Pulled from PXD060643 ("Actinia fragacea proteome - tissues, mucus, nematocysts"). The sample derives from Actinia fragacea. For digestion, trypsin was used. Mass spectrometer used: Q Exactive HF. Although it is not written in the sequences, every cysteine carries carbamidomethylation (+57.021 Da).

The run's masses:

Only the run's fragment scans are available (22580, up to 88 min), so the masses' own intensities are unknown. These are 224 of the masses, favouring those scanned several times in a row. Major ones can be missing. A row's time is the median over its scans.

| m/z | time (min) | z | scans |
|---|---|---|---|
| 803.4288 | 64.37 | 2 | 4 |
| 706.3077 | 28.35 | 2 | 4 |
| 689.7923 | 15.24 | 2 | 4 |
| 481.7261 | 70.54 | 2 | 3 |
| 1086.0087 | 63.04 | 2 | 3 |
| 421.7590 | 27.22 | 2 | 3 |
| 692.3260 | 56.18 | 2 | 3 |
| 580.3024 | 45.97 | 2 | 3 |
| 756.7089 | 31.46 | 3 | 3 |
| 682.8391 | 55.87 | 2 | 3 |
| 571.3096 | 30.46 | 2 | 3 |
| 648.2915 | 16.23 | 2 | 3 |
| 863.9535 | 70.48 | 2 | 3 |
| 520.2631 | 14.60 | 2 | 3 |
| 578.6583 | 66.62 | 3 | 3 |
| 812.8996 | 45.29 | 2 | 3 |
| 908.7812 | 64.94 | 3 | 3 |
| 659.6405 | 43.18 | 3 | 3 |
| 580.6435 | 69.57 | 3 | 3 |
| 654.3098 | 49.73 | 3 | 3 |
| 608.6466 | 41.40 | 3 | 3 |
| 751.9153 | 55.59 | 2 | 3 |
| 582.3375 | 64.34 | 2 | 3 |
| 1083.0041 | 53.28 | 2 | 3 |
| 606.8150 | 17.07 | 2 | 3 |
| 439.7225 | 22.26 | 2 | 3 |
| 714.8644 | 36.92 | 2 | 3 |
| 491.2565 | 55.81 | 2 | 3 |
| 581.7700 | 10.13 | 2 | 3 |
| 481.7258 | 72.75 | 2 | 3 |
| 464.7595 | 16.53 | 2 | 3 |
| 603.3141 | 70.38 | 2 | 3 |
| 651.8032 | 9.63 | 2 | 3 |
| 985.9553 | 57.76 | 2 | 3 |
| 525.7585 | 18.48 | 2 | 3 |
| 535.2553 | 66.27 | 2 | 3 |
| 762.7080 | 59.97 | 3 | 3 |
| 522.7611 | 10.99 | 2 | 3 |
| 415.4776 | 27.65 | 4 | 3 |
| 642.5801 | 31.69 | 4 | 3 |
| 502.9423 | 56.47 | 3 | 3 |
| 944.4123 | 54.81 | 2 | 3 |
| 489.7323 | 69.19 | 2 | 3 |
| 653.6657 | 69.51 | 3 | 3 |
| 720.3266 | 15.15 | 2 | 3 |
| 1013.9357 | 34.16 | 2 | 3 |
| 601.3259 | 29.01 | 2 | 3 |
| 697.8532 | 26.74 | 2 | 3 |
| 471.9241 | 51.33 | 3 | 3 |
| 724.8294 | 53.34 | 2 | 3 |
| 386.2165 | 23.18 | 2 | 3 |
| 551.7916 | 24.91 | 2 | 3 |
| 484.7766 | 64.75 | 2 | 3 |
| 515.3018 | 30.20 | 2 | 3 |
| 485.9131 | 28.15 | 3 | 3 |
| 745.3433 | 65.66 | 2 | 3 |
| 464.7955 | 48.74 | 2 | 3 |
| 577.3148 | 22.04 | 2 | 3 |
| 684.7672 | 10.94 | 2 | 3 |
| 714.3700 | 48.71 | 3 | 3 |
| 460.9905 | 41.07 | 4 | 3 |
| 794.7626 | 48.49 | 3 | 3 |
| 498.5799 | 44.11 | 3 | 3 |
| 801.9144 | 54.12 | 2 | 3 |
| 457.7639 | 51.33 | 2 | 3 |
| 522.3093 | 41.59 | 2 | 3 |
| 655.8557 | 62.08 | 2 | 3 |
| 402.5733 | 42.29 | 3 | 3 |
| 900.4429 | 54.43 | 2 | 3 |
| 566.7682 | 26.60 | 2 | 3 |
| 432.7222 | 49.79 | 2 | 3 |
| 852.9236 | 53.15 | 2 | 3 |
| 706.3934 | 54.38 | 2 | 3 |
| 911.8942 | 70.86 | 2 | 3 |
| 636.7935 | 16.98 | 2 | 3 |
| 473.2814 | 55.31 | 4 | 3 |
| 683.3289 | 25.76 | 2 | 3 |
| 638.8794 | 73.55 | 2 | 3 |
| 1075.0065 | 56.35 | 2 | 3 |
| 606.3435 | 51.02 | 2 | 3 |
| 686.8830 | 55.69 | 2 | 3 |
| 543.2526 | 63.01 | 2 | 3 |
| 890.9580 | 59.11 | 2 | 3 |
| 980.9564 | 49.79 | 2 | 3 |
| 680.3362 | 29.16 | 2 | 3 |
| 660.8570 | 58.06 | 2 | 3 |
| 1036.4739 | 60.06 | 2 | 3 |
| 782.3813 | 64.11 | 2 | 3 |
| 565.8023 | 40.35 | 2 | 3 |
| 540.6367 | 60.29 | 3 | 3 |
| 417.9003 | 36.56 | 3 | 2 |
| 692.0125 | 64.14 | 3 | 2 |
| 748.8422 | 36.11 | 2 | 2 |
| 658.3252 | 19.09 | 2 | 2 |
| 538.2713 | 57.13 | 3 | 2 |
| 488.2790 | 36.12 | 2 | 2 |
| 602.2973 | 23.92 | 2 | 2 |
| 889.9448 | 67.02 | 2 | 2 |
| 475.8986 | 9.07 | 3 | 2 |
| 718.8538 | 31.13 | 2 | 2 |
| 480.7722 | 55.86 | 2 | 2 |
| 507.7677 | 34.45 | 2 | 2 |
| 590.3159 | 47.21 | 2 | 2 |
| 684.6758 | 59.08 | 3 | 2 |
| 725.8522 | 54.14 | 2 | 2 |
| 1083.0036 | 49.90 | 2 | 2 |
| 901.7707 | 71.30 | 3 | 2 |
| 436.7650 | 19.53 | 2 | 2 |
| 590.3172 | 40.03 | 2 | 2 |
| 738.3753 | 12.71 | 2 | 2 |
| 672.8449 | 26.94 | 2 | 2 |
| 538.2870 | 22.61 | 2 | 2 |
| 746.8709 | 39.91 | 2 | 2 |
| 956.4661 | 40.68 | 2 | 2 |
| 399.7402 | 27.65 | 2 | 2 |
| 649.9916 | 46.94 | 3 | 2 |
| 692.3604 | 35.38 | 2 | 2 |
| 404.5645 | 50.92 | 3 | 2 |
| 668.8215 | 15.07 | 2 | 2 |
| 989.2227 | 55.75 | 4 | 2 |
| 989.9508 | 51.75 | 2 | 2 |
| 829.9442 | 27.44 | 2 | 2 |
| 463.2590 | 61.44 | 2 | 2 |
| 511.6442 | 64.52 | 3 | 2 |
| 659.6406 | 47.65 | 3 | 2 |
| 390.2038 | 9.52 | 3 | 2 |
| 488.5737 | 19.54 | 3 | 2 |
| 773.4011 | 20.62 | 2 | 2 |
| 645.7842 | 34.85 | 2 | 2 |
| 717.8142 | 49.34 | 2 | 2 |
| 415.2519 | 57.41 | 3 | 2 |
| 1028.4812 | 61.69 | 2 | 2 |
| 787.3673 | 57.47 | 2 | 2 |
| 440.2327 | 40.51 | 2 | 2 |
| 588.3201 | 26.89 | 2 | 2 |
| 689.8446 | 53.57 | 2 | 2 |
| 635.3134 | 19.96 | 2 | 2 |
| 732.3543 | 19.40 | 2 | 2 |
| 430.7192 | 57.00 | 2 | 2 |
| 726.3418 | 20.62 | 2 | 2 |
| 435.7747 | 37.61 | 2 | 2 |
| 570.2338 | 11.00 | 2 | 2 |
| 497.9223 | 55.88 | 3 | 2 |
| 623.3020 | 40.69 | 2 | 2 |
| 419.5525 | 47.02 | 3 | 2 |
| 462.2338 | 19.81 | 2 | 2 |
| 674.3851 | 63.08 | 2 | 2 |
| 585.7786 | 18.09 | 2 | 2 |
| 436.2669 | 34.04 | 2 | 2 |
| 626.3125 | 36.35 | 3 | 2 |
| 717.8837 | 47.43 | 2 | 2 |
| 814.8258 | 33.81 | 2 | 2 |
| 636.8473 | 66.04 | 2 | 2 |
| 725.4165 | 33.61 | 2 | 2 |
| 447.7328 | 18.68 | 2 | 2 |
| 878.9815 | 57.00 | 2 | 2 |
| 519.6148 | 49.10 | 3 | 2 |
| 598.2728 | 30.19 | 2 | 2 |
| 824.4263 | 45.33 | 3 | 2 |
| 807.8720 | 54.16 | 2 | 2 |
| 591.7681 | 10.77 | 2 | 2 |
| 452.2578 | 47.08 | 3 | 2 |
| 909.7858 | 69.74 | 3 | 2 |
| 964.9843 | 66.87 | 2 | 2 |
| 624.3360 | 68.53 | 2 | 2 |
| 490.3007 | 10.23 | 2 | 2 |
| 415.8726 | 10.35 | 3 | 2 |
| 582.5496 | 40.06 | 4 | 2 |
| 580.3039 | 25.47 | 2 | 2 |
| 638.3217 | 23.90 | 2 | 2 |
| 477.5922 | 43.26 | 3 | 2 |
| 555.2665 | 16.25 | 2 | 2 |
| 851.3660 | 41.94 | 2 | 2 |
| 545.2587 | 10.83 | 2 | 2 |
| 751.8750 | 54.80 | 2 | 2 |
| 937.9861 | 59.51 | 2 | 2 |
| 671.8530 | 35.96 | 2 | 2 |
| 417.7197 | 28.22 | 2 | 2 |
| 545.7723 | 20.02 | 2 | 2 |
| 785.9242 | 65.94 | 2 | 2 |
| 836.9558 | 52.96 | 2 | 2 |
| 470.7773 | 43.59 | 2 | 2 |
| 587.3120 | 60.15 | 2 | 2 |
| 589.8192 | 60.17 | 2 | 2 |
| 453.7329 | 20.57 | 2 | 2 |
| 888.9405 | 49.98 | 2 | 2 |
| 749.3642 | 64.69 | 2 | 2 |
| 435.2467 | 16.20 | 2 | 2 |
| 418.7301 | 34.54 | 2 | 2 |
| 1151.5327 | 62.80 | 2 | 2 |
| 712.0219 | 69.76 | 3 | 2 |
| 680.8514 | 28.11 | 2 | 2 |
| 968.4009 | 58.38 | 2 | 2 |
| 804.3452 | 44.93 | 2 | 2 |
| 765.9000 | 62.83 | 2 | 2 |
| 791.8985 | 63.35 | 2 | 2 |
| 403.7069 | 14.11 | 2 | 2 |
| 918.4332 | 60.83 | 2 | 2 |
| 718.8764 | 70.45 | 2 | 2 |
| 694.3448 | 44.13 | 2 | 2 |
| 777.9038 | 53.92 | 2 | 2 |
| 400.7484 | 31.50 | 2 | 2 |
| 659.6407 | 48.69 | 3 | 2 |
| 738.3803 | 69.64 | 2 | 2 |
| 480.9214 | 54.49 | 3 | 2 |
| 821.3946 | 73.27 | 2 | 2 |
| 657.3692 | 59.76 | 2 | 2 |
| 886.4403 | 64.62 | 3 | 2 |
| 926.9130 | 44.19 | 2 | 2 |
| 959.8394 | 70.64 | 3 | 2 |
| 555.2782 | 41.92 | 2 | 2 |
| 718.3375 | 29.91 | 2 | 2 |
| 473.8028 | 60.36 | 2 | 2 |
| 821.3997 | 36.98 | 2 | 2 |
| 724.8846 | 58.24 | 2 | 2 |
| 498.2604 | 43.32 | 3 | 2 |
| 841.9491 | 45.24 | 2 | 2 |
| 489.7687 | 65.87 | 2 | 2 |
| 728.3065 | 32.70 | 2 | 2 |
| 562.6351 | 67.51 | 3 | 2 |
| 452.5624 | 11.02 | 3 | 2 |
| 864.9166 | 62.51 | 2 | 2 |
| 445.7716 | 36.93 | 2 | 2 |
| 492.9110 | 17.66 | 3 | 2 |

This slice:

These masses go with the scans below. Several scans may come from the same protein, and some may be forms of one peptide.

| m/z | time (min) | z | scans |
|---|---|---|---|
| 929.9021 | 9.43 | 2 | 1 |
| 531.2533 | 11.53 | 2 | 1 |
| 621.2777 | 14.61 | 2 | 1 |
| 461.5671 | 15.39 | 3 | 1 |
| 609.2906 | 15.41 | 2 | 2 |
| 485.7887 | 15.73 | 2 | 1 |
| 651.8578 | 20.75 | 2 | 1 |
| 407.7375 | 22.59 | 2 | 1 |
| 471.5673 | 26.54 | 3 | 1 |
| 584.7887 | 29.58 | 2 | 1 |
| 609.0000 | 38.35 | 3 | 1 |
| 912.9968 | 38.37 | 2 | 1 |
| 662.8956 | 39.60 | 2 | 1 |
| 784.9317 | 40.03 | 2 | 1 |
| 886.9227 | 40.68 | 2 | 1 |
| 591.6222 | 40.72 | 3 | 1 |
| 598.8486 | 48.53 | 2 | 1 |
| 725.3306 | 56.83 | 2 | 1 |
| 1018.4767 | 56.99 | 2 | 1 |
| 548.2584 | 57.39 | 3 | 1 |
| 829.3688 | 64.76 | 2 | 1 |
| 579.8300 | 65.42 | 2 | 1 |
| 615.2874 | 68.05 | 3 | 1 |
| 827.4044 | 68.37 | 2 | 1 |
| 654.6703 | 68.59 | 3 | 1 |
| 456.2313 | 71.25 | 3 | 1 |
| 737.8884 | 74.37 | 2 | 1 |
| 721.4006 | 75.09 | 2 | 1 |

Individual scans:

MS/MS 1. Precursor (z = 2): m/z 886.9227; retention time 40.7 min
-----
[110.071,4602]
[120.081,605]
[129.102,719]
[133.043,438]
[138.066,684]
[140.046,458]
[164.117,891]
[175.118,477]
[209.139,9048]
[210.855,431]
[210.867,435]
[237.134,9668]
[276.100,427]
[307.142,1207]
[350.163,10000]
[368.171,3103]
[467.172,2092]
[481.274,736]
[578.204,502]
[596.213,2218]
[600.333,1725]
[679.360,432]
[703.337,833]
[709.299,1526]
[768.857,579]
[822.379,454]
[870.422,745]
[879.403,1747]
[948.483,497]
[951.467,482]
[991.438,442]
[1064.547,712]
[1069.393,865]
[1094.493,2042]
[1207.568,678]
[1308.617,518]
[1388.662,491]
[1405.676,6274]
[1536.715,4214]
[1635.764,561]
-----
Proposed peptides:
  HVMPTLSQGLIECCK [90%]
From: Adenylate kinase 7-like (LOC116302742, A0A6P8IMA0, Actinia tenebrosa)
Interpreted peaks:
350.163	b3-H2O+
237.134	b2+
209.139	a2+
1405.676	y12+
110.071	immonium H
1536.715	y13+
368.171	b3+
596.213	y4+
467.172	y3+
1094.493	y9+
879.403	y7+
709.299	y5+
307.142	y2+
703.337	y12++
129.102	y1-H2O+
1064.547	b10+
1207.568	y10+
768.857	y13++
1635.764	y14+
1308.617	y11+
578.204	y4-H2O+
1388.662	y12-NH3+
951.467	b9+
822.379	y6+
133.043	immonium C(cam)
679.360	b6+

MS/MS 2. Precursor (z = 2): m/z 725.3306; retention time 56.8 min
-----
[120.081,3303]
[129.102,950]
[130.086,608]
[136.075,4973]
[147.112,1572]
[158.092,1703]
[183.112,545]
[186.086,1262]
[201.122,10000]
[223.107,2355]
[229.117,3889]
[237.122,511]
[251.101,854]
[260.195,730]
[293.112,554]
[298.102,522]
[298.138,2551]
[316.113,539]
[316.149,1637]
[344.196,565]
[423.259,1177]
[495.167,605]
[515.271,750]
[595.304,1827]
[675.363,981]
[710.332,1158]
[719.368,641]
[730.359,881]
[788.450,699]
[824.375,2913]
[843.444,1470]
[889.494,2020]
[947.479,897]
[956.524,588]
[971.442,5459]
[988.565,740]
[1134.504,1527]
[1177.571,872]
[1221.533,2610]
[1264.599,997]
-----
Proposed peptides:
  DLSYFNDGDYIK [99%]
From: Alpha-1,4 glucan phosphorylase (LOC116296092, A0A6P8HU41, Actinia tenebrosa)
Interpreted peaks:
201.122	a2+
971.442	y8+
136.075	immonium Y
229.117	b2+
120.081	immonium F
824.375	y7+
1221.533	y10+
298.138	b3-H2O+
223.107	internal SY-CO
595.304	y5+
316.149	b3+
147.112	y1+
1134.504	y9+
423.259	y3+
710.332	y6+
129.102	y1-H2O+
251.101	internal SY
260.195	y2+
130.086	y1-NH3+

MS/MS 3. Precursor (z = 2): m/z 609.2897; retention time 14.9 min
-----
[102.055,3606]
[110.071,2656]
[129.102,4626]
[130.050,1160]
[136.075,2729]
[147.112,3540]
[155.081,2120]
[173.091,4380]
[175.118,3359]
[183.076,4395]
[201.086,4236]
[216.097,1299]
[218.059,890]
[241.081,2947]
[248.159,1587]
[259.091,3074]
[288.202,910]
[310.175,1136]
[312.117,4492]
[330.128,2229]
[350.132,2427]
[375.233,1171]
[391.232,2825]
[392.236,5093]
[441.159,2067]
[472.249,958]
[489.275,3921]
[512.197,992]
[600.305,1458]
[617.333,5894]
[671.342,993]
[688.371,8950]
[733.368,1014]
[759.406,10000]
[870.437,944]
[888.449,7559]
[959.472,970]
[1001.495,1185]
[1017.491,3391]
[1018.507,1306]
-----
Proposed peptides:
  EAEEAAQNSLR [99%]
From: Adenylate kinase 7-like (LOC116302742, A0A6P8IMA0, Actinia tenebrosa)
Interpreted peaks:
759.406	y7+
688.371	y6+
888.449	y8+
617.333	y5+
312.117	b3-H2O+
183.076	b2-H2O+
173.091	a2+
201.086	b2+
489.275	y4+
102.055	a1+
1017.491	y9+
175.118	y1+
259.091	internal EE
241.081	internal EE-H2O
330.128	b3+
441.159	b4-H2O+
600.305	y5-NH3+
375.233	y3+
671.342	y6-NH3+
512.197	b5-H2O+
472.249	y4-NH3+
870.437	y8-H2O+
288.202	y2+

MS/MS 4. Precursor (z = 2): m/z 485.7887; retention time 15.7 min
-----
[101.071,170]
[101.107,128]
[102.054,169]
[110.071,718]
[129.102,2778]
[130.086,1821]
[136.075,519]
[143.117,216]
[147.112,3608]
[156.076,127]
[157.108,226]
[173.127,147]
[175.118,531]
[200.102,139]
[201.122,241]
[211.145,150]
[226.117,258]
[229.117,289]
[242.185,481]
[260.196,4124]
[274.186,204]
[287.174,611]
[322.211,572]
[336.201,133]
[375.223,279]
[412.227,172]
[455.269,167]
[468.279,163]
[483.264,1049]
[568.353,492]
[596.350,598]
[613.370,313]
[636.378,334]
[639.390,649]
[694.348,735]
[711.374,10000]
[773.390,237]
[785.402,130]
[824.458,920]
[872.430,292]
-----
Proposed peptides:
  RGPTAIDIK [99%]
From: Metalloendopeptidase (LOC116290999, A0A6P8HE49, Actinia tenebrosa)
Interpreted peaks:
711.374	b7+
260.196	y2+
147.112	y1+
129.102	y1-H2O+
130.086	y1-NH3+
483.264	b5+
824.458	b8+
694.348	b7-NH3+
596.350	b6+
568.353	a6+
242.185	y2-H2O+
229.117	internal ID
375.223	y3+
201.122	internal ID-CO
412.227	b4+
455.269	a5+
101.107	immonium K

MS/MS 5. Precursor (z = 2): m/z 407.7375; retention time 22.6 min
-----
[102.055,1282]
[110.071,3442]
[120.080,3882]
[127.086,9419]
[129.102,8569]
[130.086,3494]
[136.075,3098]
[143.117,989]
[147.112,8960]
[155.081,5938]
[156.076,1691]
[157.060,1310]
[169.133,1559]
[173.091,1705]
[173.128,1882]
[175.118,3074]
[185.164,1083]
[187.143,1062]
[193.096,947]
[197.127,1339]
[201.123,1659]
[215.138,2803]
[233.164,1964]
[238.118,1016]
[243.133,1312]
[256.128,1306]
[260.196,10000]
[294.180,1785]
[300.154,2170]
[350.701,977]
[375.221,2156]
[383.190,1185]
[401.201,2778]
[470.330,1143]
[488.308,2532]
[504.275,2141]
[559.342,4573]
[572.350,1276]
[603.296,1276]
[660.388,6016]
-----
Compared with scan 4, the neutral mass is about 156.10 Da lighter. The peaks in common include that scan's y1+, y2+ and y3+. Moved by the same mass: that scan's b4+ to 256.128 (b3+ here).
Proposed peptides:
  GPTAIDIK [99%]
From: Metalloendopeptidase (LOC116290999, A0A6P8HE49, Actinia tenebrosa)
Interpreted peaks:
260.196	y2+
127.086	a2+
147.112	y1+
129.102	y1-H2O+
660.388	y6+
155.081	b2+
559.342	y5+
130.086	y1-NH3+
401.201	internal TAID
488.308	y4+
300.154	internal AID
375.221	y3+
173.091	internal TA
256.128	b3+
238.118	b3-H2O+

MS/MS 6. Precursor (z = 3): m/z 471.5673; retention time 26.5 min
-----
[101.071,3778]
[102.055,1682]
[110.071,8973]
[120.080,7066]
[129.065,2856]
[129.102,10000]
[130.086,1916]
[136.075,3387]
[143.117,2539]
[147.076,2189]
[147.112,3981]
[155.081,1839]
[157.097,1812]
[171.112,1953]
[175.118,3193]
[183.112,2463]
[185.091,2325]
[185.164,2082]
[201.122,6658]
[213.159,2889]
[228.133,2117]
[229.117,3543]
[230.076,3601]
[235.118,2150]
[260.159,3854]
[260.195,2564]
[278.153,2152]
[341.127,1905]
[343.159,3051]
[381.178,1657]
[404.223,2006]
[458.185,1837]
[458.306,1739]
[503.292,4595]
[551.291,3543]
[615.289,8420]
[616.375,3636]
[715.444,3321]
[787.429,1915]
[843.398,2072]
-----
Proposed peptides:
  GAVDGGLDIPHSM[Oxidation]K [99%]
From: Large ribosomal subunit protein uL18 (LOC116297925, A0A6P8IBE7, Actinia tenebrosa)
Interpreted peaks:
129.102	y1-H2O+
110.071	immonium H
615.289	y5+
147.112	y1+
101.071	a2+
230.076	internal DGG
551.291	y5-CH4SO+
343.159	b4+
129.065	b2+
228.133	b3+
843.398	y7+
130.086	y1-NH3+
381.178	y3+

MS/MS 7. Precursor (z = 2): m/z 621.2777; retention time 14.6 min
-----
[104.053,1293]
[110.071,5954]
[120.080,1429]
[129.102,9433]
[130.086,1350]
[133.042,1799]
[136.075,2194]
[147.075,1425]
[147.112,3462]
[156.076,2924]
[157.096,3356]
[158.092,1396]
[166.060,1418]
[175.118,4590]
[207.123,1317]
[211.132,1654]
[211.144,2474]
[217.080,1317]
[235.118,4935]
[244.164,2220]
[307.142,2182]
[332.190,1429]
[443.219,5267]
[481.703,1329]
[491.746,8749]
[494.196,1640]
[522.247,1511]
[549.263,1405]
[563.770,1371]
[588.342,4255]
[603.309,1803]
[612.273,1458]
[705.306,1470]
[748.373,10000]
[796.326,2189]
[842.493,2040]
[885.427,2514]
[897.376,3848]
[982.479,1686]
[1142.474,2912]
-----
Proposed peptides:
  VGSTTSCELCK [99%]
From: Prosaposin-like (LOC116306814, A0A6P8IZZ5, Actinia tenebrosa)
Interpreted peaks:
129.102	a2+
897.376	y7+
147.112	y1+
157.096	b2+
1142.474	y10+
796.326	y6+
307.142	y2+
133.042	immonium C(cam)
612.273	p-H2O++
549.263	y4+
130.086	y1-NH3+

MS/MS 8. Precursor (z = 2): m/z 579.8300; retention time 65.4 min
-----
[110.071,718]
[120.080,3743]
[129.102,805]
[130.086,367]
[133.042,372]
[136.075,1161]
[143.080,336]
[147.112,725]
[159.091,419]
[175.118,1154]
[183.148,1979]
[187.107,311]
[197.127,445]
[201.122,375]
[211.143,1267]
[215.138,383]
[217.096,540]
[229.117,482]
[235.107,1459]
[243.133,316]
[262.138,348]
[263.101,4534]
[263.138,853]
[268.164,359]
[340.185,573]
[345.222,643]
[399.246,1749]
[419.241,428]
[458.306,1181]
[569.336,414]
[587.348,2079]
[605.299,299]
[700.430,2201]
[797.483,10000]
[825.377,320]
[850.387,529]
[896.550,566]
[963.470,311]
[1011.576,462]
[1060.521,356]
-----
Proposed peptides:
  FDVPLEIGLR [99%]
From: Elongation factor Tu (LOC116308379, A0A6P8JA76, Actinia tenebrosa)
Interpreted peaks:
797.483	y7+
263.101	b2+
120.080	immonium F
700.430	y6+
587.348	y5+
183.148	internal PL-CO
399.246	y7++
235.107	a2+
211.143	internal PL
458.306	y4+
175.118	y1+
345.222	y3+
340.185	internal PLE
896.550	y8+
1011.576	y9+
197.127	internal VP
569.336	y5-H2O+
215.138	internal LE-CO
243.133	internal LE

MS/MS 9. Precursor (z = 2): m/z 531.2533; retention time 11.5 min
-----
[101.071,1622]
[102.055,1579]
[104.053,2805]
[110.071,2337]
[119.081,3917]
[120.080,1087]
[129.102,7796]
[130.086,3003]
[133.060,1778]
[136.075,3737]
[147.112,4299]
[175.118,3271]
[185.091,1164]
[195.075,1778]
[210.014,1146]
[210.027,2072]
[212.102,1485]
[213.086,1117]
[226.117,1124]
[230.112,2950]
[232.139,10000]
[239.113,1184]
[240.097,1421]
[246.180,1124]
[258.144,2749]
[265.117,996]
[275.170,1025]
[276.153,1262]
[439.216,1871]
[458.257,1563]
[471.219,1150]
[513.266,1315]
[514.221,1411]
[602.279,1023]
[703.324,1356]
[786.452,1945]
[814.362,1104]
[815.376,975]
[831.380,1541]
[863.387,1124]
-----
Proposed peptides:
  TQQTYYEK selected as M+1 [99%]
From: Alpha-1,4 glucan phosphorylase (LOC116296092, A0A6P8HU41, Actinia tenebrosa)
Interpreted peaks:
129.102	y1-H2O+
147.112	y1+
136.075	immonium Y
130.086	y1-NH3+
230.112	b2+
258.144	y2-H2O+
439.216	y3+
101.071	immonium Q
102.055	immonium E
831.380	y6+
212.102	b2-H2O+
703.324	y5+
276.153	y2+
471.219	y7-H2O++
213.086	b2-NH3+
814.362	y6-NH3+
602.279	y4+

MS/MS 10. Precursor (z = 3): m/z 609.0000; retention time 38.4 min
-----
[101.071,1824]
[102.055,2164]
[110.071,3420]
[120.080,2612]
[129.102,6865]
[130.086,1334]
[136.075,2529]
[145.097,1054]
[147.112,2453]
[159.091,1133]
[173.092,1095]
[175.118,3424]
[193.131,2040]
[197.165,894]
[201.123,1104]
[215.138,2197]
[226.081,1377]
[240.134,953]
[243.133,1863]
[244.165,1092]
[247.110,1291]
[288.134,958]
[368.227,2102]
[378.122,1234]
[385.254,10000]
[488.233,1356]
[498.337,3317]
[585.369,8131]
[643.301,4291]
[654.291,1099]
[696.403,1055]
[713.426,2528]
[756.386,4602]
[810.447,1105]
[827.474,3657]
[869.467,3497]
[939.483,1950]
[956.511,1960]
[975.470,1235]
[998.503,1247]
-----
Proposed peptides:
  KQEQELLENQSIPLR [99%]
From: Adenylate kinase 7-like (LOC116302742, A0A6P8IMA0, Actinia tenebrosa)
Interpreted peaks:
385.254	y3+
585.369	y5+
756.386	b6+
643.301	b5+
827.474	y7+
869.467	b7+
175.118	y1+
498.337	y4+
120.080	b2-H2O++
713.426	y6+
215.138	internal EL-CO
102.055	immonium E
368.227	y3-NH3+
193.131	y3++
956.511	y8+
939.483	y8-NH3+
243.133	internal EL
101.071	immonium Q
998.503	b8+
810.447	y7-NH3+
201.123	internal SI
696.403	y6-NH3+
240.134	b2-NH3+

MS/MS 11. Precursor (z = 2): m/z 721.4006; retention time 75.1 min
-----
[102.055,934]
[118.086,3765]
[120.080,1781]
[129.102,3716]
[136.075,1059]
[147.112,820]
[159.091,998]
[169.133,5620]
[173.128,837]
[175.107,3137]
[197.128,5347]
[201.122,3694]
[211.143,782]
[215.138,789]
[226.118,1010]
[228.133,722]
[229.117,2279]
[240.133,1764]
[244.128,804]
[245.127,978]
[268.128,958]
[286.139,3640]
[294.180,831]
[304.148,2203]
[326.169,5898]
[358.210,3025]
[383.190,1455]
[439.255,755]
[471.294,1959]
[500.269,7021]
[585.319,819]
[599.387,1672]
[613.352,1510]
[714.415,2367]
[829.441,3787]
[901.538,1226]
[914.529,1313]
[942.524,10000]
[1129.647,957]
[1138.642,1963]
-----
Proposed peptides:
  DLDKPFLLPVEGV [99%]
From: Elongation factor Tu (LOC116308379, A0A6P8JA76, Actinia tenebrosa)
Interpreted peaks:
942.524	b8+
500.269	y5+
326.169	internal PVE
169.133	internal PV-CO
197.128	internal PV
829.441	b7+
118.086	y1+
201.122	a2+
286.139	y3-H2O+
175.107	y2+
358.210	internal PFL
229.117	b2+
304.148	y3+
1138.642	b10+
471.294	internal PFLL
120.080	immonium F
613.352	y6+
383.190	internal PVEG
914.529	a8+
245.127	internal PF
102.055	immonium E
244.128	internal DK
211.143	internal LP
439.255	internal LPVE

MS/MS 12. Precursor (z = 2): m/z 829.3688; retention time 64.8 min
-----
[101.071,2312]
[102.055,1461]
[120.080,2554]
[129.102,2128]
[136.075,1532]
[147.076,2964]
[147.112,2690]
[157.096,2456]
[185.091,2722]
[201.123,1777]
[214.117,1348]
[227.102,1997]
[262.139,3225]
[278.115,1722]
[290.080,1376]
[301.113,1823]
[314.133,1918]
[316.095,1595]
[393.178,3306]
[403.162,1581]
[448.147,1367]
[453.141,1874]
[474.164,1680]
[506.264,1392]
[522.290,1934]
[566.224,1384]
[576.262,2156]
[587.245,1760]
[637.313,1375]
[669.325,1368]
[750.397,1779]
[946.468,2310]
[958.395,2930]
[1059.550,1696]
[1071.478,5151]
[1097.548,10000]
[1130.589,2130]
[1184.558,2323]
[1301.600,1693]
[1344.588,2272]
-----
Proposed peptides:
  SPECILCEYIMDK [99%]
From: Prosaposin-like (LOC116306814, A0A6P8IZZ5, Actinia tenebrosa)
Interpreted peaks:
1071.478	y8+
393.178	y3+
262.139	y2+
958.395	y7+
185.091	b2+
147.112	y1+
157.096	a2+
1184.558	y9+
1344.588	y10+
129.102	y1-H2O+
227.102	internal PE
314.133	b3+
453.141	internal CEY
587.245	b5+
474.164	b4+
403.162	internal ECI
136.075	immonium Y
102.055	immonium E
506.264	y4+
566.224	internal LCEY
290.080	internal EC
669.325	y5+

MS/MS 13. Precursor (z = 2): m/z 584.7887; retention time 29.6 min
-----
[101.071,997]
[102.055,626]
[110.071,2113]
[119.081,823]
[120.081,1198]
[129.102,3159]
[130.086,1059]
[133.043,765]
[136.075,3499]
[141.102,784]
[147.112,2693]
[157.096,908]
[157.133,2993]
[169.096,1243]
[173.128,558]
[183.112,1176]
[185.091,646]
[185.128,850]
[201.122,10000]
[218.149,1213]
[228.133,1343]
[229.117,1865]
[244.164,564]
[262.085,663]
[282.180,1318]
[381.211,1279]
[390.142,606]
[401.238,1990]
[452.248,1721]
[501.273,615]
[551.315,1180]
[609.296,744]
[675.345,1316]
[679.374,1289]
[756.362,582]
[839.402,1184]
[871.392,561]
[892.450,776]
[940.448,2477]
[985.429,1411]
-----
Proposed peptides:
  DITCQVAYAK [99%]
From: a variant or close relative of Large ribosomal subunit protein uL18 (LOC116297925, A0A6P8IBE7, Actinia tenebrosa)
Interpreted peaks:
201.122	a2+
136.075	immonium Y
129.102	y1-H2O+
147.112	y1+
940.448	y8+
229.117	b2+
452.248	y4+
228.133	internal QV
679.374	y6+
381.211	y3+
218.149	y2+
839.402	y7+
551.315	y5+
130.086	y1-NH3+
101.071	immonium Q
133.043	immonium C(cam)
262.085	internal TC
390.142	internal TCQ

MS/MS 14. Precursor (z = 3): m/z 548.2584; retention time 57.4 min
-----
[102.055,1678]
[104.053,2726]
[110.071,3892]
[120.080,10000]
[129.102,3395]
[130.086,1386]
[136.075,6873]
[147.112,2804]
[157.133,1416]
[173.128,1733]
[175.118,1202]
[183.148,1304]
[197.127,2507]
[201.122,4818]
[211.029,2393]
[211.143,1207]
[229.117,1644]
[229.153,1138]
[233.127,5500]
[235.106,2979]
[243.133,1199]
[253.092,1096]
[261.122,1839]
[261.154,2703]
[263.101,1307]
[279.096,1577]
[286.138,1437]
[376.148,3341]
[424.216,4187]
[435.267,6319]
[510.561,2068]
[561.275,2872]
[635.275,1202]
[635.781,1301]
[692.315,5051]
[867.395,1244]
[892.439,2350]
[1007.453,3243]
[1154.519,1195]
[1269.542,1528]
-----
Proposed peptides:
  IPYDFDSIMHYGGK [99%]
From: Metalloendopeptidase (LOC116287250, A0A6P8HAS9, Actinia tenebrosa)
Interpreted peaks:
120.080	immonium F
136.075	immonium Y
233.127	internal PY-CO
692.315	y6+
201.122	internal SI
424.216	y4+
110.071	immonium H
129.102	y1-H2O+
376.148	internal PYD
1007.453	y9+
235.106	internal DF-CO
561.275	y5+
147.112	y1+
104.053	immonium M
261.154	y3+
510.561	y13+++
261.122	internal PY
173.128	internal SI-CO
279.096	internal YD
1269.542	y11+
130.086	y1-NH3+
263.101	internal DF
183.148	a2+
635.781	y11++ 13C
211.143	b2+
635.275	y11++
1154.519	y10+

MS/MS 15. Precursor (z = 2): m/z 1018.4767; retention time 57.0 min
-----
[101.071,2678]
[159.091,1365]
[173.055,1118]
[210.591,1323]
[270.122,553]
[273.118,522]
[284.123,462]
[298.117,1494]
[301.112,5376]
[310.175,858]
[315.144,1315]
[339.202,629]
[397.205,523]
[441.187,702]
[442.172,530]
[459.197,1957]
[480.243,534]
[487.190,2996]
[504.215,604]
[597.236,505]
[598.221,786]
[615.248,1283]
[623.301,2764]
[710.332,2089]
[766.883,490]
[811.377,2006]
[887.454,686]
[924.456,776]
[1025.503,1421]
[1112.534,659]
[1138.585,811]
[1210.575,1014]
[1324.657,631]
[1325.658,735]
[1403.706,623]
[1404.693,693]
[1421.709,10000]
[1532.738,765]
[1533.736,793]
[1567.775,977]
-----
Proposed peptides:
  GDQWQPGELTITSPTDYK [90%]
From: Metalloendopeptidase (LOC116287250, A0A6P8HAS9, Actinia tenebrosa)
Interpreted peaks:
1421.709	y13+
301.112	b3+
487.190	b4+
623.301	y5+
101.071	immonium Q
710.332	y6+
811.377	y7+
459.197	a4+
1025.503	y9+
159.091	immonium W
315.144	internal QW
615.248	b5+
173.055	b2+
310.175	y2+
1138.585	y10+
1533.736	y14-NH3+ 13C
598.221	b5-NH3+
924.456	y8+
1532.738	y14-NH3+
1325.658	y12+ 13C
1404.693	y13-NH3+
1324.657	y12+
1403.706	y13-H2O+
397.205	internal PGEL
273.118	a3+
597.236	b5-H2O+
284.123	internal PGE

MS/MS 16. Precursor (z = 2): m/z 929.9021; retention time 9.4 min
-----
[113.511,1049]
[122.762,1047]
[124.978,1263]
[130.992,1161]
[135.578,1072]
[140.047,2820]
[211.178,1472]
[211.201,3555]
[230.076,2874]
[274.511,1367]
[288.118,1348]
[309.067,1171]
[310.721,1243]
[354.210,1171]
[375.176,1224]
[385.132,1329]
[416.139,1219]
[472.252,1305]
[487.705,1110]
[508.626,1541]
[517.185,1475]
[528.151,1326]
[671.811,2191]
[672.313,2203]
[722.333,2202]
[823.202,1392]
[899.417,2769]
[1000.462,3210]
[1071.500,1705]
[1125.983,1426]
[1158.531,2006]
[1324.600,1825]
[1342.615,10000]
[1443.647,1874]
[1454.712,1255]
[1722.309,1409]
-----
Proposed peptides:
  NDGETPSSATGPTGDHTSK [90%]
From: Metalloendopeptidase (LOC116287250, A0A6P8HAS9, Actinia tenebrosa)
Interpreted peaks:
1342.615	y14+
1000.462	y10+
230.076	b2+
899.417	y9+
672.313	y14++ 13C
722.333	y15++
671.811	y14++
1158.531	y12+
1324.600	y14-H2O+
1071.500	y11+
517.185	b5+
288.118	internal GET
472.252	y4+
416.139	b4+

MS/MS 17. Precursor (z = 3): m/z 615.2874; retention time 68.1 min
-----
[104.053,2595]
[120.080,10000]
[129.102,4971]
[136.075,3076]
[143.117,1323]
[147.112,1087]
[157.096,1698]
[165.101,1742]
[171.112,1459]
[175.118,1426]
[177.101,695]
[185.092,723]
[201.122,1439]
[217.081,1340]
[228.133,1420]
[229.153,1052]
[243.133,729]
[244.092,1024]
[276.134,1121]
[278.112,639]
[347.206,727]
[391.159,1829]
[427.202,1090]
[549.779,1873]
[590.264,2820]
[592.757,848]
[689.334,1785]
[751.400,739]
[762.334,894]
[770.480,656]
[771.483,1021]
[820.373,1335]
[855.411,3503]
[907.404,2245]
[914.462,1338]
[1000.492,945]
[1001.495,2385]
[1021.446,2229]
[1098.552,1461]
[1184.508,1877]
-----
Proposed peptides:
  GVFQDIYNSMVYHDR [99%]
From: Alpha-1,4 glucan phosphorylase (LOC116296092, A0A6P8HU41, Actinia tenebrosa)
Interpreted peaks:
120.080	immonium F
129.102	a2+
136.075	immonium Y
590.264	y4+
104.053	immonium M
907.404	y7+
1021.446	y8+
1184.508	y9+
391.159	internal FQD
689.334	y5+
157.096	b2+
175.118	y1+
820.373	y6+
276.134	internal FQ
427.202	y3+
244.092	internal QD
762.334	y12-NH3++
592.757	y9++
278.112	internal YN

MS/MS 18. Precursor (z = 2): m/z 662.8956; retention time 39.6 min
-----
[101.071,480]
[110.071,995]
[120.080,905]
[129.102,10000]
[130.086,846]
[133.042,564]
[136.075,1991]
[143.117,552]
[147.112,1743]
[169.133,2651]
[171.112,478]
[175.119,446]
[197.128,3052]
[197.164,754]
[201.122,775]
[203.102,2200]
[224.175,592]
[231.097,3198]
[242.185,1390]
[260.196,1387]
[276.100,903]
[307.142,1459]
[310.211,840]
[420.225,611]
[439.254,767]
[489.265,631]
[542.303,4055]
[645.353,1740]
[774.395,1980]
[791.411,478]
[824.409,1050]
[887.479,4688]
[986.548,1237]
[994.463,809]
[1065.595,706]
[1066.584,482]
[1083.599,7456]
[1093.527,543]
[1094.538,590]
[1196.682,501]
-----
Proposed peptides:
  KLPVIEGVNDLK [99%]
From: Alpha-1,4 glucan phosphorylase (LOC116296092, A0A6P8HU41, Actinia tenebrosa)
Interpreted peaks:
129.102	y1-H2O+
1083.599	y10+
887.479	y8+
542.303	y10++
197.128	internal PV
169.133	internal PV-CO
774.395	y7+
147.112	y1+
645.353	y6+
242.185	b2+
260.196	y2+
986.548	y9+
130.086	y1-NH3+
310.211	internal LPV
439.254	internal PVIE
1065.595	b10+
489.265	y4+
224.175	b2-H2O+
1196.682	y11+

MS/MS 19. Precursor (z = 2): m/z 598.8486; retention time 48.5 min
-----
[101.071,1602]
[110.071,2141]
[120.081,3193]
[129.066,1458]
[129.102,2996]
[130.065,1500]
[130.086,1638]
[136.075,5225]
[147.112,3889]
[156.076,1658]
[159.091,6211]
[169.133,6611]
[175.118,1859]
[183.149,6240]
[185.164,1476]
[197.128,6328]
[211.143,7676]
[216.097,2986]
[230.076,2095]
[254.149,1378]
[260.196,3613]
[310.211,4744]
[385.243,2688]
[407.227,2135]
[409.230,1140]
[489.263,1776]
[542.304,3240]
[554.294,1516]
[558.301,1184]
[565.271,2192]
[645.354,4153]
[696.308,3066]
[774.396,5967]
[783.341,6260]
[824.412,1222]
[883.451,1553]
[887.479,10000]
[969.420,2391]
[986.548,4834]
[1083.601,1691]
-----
Compared with scan 18, this peptide measures about 128.09 Da lighter. Recurring here: that scan's y2+, y4+, y6+, y7+, y8+, y9+, y10+ and y10++.
Proposed peptides:
  LPVIEGVNDLK [99%]
From: Alpha-1,4 glucan phosphorylase (LOC116296092, A0A6P8HU41, Actinia tenebrosa)
Interpreted peaks:
887.479	y8+
211.143	b2+
169.133	internal PV-CO
197.128	internal PV
183.149	a2+
774.396	y7+
986.548	y9+
310.211	b3+
645.354	y6+
147.112	y1+
260.196	y2+
542.304	y10++
129.102	y1-H2O+
489.263	y4+
1083.601	y10+
130.086	y1-NH3+
Further peaks fit a co-eluting peptide: DNWSMFNER, 2+, precursor 599.75. Ions: y1+ 175.118, b2+ 230.076, y4+ 565.271, y5+ 696.308, y6+ 783.341, y7+ 969.420

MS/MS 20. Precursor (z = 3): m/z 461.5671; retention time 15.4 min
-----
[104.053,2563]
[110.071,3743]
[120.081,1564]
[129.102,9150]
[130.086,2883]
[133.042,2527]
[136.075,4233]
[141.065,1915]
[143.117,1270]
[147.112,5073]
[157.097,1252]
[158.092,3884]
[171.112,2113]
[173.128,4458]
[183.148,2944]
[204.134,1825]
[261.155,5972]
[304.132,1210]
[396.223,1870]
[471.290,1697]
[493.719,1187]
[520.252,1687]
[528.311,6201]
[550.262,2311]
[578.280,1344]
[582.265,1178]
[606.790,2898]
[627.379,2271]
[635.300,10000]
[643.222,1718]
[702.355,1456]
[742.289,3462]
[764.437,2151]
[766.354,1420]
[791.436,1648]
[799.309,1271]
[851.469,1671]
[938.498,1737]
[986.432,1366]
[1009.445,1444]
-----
Proposed peptides:
  IGGGCSSHVGPIGGK [99%]
From: Metalloendopeptidase (LOC116290999, A0A6P8HE49, Actinia tenebrosa)
Interpreted peaks:
635.300	y14++
129.102	y1-H2O+
528.311	y6+
261.155	y3+
147.112	y1+
110.071	immonium H
606.790	y13++
130.086	y1-NH3+
133.042	immonium C(cam)
627.379	y7+
764.437	y8+
171.112	b2+
204.134	y2+
938.498	y10+
471.290	y5+
851.469	y9+
1009.445	b11+
578.280	y12++
143.117	a2+
157.097	internal VG

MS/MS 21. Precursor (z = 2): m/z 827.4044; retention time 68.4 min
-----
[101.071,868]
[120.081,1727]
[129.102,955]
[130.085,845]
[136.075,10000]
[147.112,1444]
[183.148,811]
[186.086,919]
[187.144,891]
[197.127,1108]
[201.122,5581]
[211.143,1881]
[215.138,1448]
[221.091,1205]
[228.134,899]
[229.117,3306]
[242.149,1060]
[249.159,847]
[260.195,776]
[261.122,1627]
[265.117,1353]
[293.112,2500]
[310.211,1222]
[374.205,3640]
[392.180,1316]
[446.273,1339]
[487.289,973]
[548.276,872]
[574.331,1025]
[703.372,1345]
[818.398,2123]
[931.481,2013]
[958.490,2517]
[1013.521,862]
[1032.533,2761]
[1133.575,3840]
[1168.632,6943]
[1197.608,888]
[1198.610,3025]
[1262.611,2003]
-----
Proposed peptides:
  DLYETTLDEQWLK [99%]
From: Spermatogenesis-associated protein 20-like (LOC116302051, A0A6P8IKZ6, Actinia tenebrosa)
Interpreted peaks:
136.075	immonium Y
201.122	a2+
1133.575	y9+
229.117	b2+
1032.533	y8+
293.112	internal YE
818.398	y6+
931.481	y7+
1262.611	y10+
215.138	internal TL
147.112	y1+
265.117	internal YE-CO
703.372	y5+
446.273	y3+
392.180	b3+
197.127	internal TL-H2O
574.331	y4+
129.102	y1-H2O+
187.144	internal TL-CO
101.071	immonium Q
130.085	y1-NH3+
260.195	y2+

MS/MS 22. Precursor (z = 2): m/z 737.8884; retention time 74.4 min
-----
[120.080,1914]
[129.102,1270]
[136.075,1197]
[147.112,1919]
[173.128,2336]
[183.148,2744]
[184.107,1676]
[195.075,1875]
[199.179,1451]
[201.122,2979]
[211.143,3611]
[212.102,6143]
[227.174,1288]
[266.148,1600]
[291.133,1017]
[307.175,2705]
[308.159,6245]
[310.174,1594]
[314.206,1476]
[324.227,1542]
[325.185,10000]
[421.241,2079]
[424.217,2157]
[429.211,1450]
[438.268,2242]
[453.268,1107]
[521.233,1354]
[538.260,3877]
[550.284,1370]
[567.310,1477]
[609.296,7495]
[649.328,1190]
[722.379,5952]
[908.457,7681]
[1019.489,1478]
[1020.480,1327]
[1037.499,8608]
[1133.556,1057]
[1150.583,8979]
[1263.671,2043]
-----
Proposed peptides:
  NPLLEWLANNYK [99%]
From: Eukaryotic peptide chain release factor subunit 1 (LOC116304571, A0A6P8ITB5, Actinia tenebrosa)
Interpreted peaks:
325.185	b3+
1150.583	y9+
1037.499	y8+
908.457	y7+
609.296	y5+
308.159	b3-NH3+
212.102	b2+
722.379	y6+
538.260	y4+
211.143	internal PL
183.148	internal PL-CO
307.175	b3-H2O+
438.268	b4+
424.217	y3+
421.241	b4-NH3+
1263.671	y10+
147.112	y1+
195.075	b2-NH3+
184.107	a2+
310.174	y2+
324.227	internal PLL
1019.489	y8-H2O+
567.310	b5+
199.179	internal LL-CO
429.211	internal LEW
550.284	b5-NH3+
521.233	y4-NH3+
1020.480	y8-NH3+
227.174	internal LL
129.102	y1-H2O+
136.075	immonium Y
453.268	internal PLLE
1133.556	y9-NH3+

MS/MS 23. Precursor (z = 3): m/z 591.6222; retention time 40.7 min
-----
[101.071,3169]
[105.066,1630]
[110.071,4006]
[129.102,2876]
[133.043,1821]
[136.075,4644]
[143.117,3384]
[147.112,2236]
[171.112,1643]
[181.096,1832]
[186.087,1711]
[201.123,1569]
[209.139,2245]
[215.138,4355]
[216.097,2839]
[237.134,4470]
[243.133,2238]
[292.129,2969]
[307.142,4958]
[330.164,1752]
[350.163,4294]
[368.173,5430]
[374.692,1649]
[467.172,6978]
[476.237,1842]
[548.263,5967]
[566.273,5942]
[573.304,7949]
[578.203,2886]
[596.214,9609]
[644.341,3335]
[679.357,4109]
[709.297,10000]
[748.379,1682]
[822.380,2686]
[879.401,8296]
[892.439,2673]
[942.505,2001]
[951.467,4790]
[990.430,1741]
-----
Same neutral mass as scan 1, at another charge and at about the same time. The peaks in common include scan 1's b6+, b9+, y2+, y3+, y4+, y5+, y6+ and y7+.
Proposed peptides:
  HVMPTLSQGLIECCK [99%]
From: Adenylate kinase 7-like (LOC116302742, A0A6P8IMA0, Actinia tenebrosa)
Interpreted peaks:
709.297	y5+
596.214	y4+
879.401	y7+
467.172	y3+
548.263	b5-H2O+
566.273	b5+
368.173	b3+
307.142	y2+
951.467	b9+
237.134	b2+
215.138	internal TL
350.163	b3-H2O+
679.357	b6+
110.071	immonium H
143.117	internal GL-CO
101.071	immonium Q
578.203	y4-H2O+
129.102	y1-H2O+
216.097	internal SQ
822.380	y6+
209.139	a2+
243.133	internal IE
147.112	y1+
476.237	b9++
133.043	immonium C(cam)
990.430	y8-NH3+
186.087	internal QG
748.379	b7-H2O+
374.692	b7-H2O++
171.112	internal GL
201.123	internal LS

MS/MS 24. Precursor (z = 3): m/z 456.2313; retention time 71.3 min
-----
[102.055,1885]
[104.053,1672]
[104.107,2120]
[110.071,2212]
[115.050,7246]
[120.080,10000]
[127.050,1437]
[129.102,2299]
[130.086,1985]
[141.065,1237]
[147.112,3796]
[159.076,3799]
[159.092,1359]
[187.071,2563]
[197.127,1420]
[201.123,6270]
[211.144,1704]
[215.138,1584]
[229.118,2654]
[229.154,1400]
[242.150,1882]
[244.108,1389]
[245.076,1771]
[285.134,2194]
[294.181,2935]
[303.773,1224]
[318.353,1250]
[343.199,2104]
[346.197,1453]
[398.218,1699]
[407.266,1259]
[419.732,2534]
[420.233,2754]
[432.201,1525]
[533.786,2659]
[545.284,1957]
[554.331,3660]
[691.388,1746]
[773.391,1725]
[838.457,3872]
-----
Proposed peptides:
  GGGEDIFHFLFK [99%]
From: Adenylate kinase 7-like (LOC116302742, A0A6P8IMA0, Actinia tenebrosa)
Interpreted peaks:
120.080	immonium F
115.050	b2+
201.123	internal DI-CO
838.457	y6+
159.076	internal GE-CO
147.112	y1+
554.331	y4+
294.181	y2+
533.786	y8++
229.118	internal DI
187.071	internal GE
419.732	y6++
129.102	y1-H2O+
110.071	immonium H
285.134	internal FH
130.086	y1-NH3+
545.284	internal IFHF
102.055	immonium E
245.076	internal ED
691.388	y5+
398.218	internal IFH
432.201	internal FHF
346.197	y5++
407.266	y3+

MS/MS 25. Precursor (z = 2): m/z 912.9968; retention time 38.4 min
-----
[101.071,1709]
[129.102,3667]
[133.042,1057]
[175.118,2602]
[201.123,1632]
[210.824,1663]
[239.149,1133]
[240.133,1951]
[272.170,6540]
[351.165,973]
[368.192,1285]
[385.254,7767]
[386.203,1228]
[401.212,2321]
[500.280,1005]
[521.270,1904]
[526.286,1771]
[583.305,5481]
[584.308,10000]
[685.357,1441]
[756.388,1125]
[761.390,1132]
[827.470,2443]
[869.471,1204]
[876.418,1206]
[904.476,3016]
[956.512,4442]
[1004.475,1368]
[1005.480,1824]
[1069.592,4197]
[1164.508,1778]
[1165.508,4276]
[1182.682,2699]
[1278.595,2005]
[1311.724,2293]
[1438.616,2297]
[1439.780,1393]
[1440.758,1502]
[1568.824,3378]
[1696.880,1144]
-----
The same neutral mass as scan 10, in a different charge state and at about the same time. The peaks in common include scan 10's b6+, b7+, y1+, y3+, y7+ and y8+.
Proposed peptides:
  KQEQELLENQSIPLR [99%]
From: Adenylate kinase 7-like (LOC116302742, A0A6P8IMA0, Actinia tenebrosa)
Interpreted peaks:
385.254	y3+
956.512	y8+
1069.592	y9+
1568.824	y13+
904.476	p-NH3++
1182.682	y10+
175.118	y1+
827.470	y7+
1311.724	y11+
240.133	b2-NH3+
101.071	immonium Q
201.123	internal SI
1439.780	y12+
368.192	b3-H2O+
386.203	b3+
869.471	b7+
1696.880	y14+
239.149	b2-H2O+
756.388	b6+

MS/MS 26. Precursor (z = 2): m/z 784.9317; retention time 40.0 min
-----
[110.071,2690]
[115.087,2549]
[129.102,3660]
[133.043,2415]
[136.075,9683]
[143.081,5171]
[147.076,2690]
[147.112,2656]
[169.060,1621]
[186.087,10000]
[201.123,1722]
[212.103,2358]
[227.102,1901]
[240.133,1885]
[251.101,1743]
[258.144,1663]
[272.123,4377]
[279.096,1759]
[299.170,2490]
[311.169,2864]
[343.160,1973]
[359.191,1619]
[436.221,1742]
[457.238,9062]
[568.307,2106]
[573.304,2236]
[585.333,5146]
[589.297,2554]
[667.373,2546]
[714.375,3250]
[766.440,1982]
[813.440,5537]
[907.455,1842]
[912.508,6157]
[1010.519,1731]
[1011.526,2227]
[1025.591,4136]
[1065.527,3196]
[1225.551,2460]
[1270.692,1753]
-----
Proposed peptides:
  GQLSSAIVVEKPNVQ [99%]
From: vesicle-fusing ATPase (LOC116298552, A0A6P8I6G7, Actinia tenebrosa)
Interpreted peaks:
186.087	b2+
457.238	y4+
912.508	y8+
813.440	y7+
585.333	y5+
1025.591	y9+
714.375	y6+
311.169	internal PNV
147.076	y1+
299.170	b3+
212.103	internal PN
568.307	y5-NH3+
343.160	y3-NH3+
240.133	internal EK-H2O
1270.692	y12+
201.123	internal LS
258.144	internal EK
169.060	b2-NH3+
359.191	internal LSSA

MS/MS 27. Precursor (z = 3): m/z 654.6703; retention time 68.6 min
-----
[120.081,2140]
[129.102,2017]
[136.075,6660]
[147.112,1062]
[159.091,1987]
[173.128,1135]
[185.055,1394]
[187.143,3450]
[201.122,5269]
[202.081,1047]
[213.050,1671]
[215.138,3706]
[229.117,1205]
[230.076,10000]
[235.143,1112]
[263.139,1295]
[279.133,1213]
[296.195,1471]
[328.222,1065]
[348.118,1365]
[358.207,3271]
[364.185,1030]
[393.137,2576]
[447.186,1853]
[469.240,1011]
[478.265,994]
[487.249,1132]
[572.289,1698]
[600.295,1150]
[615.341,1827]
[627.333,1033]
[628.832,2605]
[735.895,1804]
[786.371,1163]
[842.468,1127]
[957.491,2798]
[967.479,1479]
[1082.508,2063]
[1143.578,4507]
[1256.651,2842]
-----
Proposed peptides:
  DNYVTIIWNNIPQAMR[Methyl] [30%]
From: Metalloendopeptidase (LOC116290999, A0A6P8HE49, Actinia tenebrosa), if the peptide is right
Interpreted peaks:
230.076	b2+
136.075	immonium Y
201.122	internal VT
1143.578	y9+
215.138	internal TI
187.143	internal TI-CO
1256.651	y10+
957.491	y8+
628.832	y10++
393.137	b3+
159.091	immonium W
735.895	y12++
572.289	y9++
213.050	b2-NH3+
263.139	internal YV
173.128	internal VT-CO
235.143	internal YV-CO
328.222	internal TII
202.081	a2+
364.185	internal YVT

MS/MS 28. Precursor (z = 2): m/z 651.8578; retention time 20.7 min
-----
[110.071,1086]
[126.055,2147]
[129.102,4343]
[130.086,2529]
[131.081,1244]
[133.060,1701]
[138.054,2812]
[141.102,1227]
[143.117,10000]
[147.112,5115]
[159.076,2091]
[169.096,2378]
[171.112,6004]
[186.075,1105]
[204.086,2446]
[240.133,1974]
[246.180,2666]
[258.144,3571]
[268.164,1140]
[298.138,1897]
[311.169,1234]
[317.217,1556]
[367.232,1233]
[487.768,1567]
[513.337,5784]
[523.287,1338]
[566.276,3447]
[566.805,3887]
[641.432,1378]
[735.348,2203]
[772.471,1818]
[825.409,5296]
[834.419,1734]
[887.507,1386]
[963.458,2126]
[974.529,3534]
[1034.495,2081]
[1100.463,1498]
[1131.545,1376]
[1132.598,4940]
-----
Proposed peptides:
  AVSASDMKPVAVK [99%]
From: Alpha-1,4 glucan phosphorylase (LOC116296092, A0A6P8HU41, Actinia tenebrosa)
Interpreted peaks:
143.117	a2+
171.112	b2+
513.337	y5+
147.112	y1+
1132.598	y11+
129.102	y1-H2O+
566.805	y11++
258.144	b3+
974.529	y9+
246.180	y2+
130.086	y1-NH3+
159.076	internal SA
240.133	b3-H2O+
772.471	y7+
487.768	y9++
317.217	y3+
641.432	y6+
523.287	y10++
131.081	internal SA-CO
311.169	b4-H2O+
367.232	internal PVAV
268.164	internal PVA

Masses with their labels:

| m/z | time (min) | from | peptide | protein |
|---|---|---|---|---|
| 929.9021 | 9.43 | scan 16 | NDGETPSSATGPTGDHTSK | Metalloendopeptidase (A0A6P8HAS9) |
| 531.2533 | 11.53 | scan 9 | TQQTYYEK selected as M+1 | Alpha-1,4 glucan phosphorylase (A0A6P8HU41) |
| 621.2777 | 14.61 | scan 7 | VGSTTSCELCK | Prosaposin-like (A0A6P8IZZ5) |
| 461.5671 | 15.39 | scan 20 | IGGGCSSHVGPIGGK | Metalloendopeptidase (A0A6P8HE49) |
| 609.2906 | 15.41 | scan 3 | EAEEAAQNSLR | Adenylate kinase 7-like (A0A6P8IMA0) |
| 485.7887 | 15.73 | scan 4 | RGPTAIDIK | Metalloendopeptidase (A0A6P8HE49) |
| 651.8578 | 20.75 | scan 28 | AVSASDMKPVAVK | Alpha-1,4 glucan phosphorylase (A0A6P8HU41) |
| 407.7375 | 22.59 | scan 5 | GPTAIDIK | Metalloendopeptidase (A0A6P8HE49) |
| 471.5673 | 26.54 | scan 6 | GAVDGGLDIPHSM[Oxidation]K | Large ribosomal subunit protein uL18 (A0A6P8IBE7) |
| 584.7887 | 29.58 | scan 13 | DITCQVAYAK | a variant or close relative of Large ribosomal subunit protein uL18 (A0A6P8IBE7) |
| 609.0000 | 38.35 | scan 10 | KQEQELLENQSIPLR | Adenylate kinase 7-like (A0A6P8IMA0) |
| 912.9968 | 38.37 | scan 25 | KQEQELLENQSIPLR | Adenylate kinase 7-like (A0A6P8IMA0) |
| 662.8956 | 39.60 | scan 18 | KLPVIEGVNDLK | Alpha-1,4 glucan phosphorylase (A0A6P8HU41) |
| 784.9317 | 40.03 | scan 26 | GQLSSAIVVEKPNVQ | vesicle-fusing ATPase (A0A6P8I6G7) |
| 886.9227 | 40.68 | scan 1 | HVMPTLSQGLIECCK | Adenylate kinase 7-like (A0A6P8IMA0) |
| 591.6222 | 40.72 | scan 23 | HVMPTLSQGLIECCK | Adenylate kinase 7-like (A0A6P8IMA0) |
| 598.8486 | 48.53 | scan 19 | LPVIEGVNDLK | Alpha-1,4 glucan phosphorylase (A0A6P8HU41) |
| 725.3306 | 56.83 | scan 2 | DLSYFNDGDYIK | Alpha-1,4 glucan phosphorylase (A0A6P8HU41) |
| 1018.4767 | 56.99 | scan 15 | GDQWQPGELTITSPTDYK | Metalloendopeptidase (A0A6P8HAS9) |
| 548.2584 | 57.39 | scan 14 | IPYDFDSIMHYGGK | Metalloendopeptidase (A0A6P8HAS9) |
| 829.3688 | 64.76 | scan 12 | SPECILCEYIMDK | Prosaposin-like (A0A6P8IZZ5) |
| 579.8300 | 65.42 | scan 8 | FDVPLEIGLR | Elongation factor Tu (A0A6P8JA76) |
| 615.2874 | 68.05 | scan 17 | GVFQDIYNSMVYHDR | Alpha-1,4 glucan phosphorylase (A0A6P8HU41) |
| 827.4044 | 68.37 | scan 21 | DLYETTLDEQWLK | Spermatogenesis-associated protein 20-like (A0A6P8IKZ6) |
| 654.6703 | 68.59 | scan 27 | DNYVTIIWNNIPQAMR[Methyl] (only a guess) | Metalloendopeptidase (A0A6P8HE49), if the peptide is right |
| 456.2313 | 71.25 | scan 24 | GGGEDIFHFLFK | Adenylate kinase 7-like (A0A6P8IMA0) |
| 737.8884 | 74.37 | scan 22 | NPLLEWLANNYK | Eukaryotic peptide chain release factor subunit 1 (A0A6P8ITB5) |
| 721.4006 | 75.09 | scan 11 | DLDKPFLLPVEGV | Elongation factor Tu (A0A6P8JA76) |

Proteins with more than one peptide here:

- Scans 1, 3, 10, 23, 24 and 25: 4 peptides of Adenylate kinase 7-like (LOC116302742, A0A6P8IMA0, Actinia tenebrosa). These scans cover residues 210-221, 627-637, 650-664 and 670-684 of its 706 residues.
- Scans 2, 9, 17, 18, 19 and 28: 6 peptides of Alpha-1,4 glucan phosphorylase (LOC116296092, A0A6P8HU41, Actinia tenebrosa). These scans cover residues 19-30, 72-79, 257-268, 760-774 and 833-845 of its 845 residues.
- Scans 4, 5 and 20: 3 peptides of Metalloendopeptidase (LOC116290999, A0A6P8HE49, Actinia tenebrosa). These scans cover residues 107-121 and 222-230 of its 347 residues. Scan 27 may belong here too.
- Scans 6 and 13: 2 peptides of Large ribosomal subunit protein uL18 (LOC116297925, A0A6P8IBE7, Actinia tenebrosa) or of its close relatives.
- Scans 7 and 12: 2 peptides of Prosaposin-like (LOC116306814, A0A6P8IZZ5, Actinia tenebrosa). These scans cover residues 57-69 and 155-165 of its 352 residues.
- Scans 8 and 11: 2 peptides of Elongation factor Tu (LOC116308379, A0A6P8JA76, Actinia tenebrosa). These scans cover residues 263-275 and 422-431 of its 451 residues.
- Scans 14, 15 and 16: 3 peptides of Metalloendopeptidase (LOC116287250, A0A6P8HAS9, Actinia tenebrosa). These scans cover residues 229-242, 433-451 and 520-537 of its 659 residues.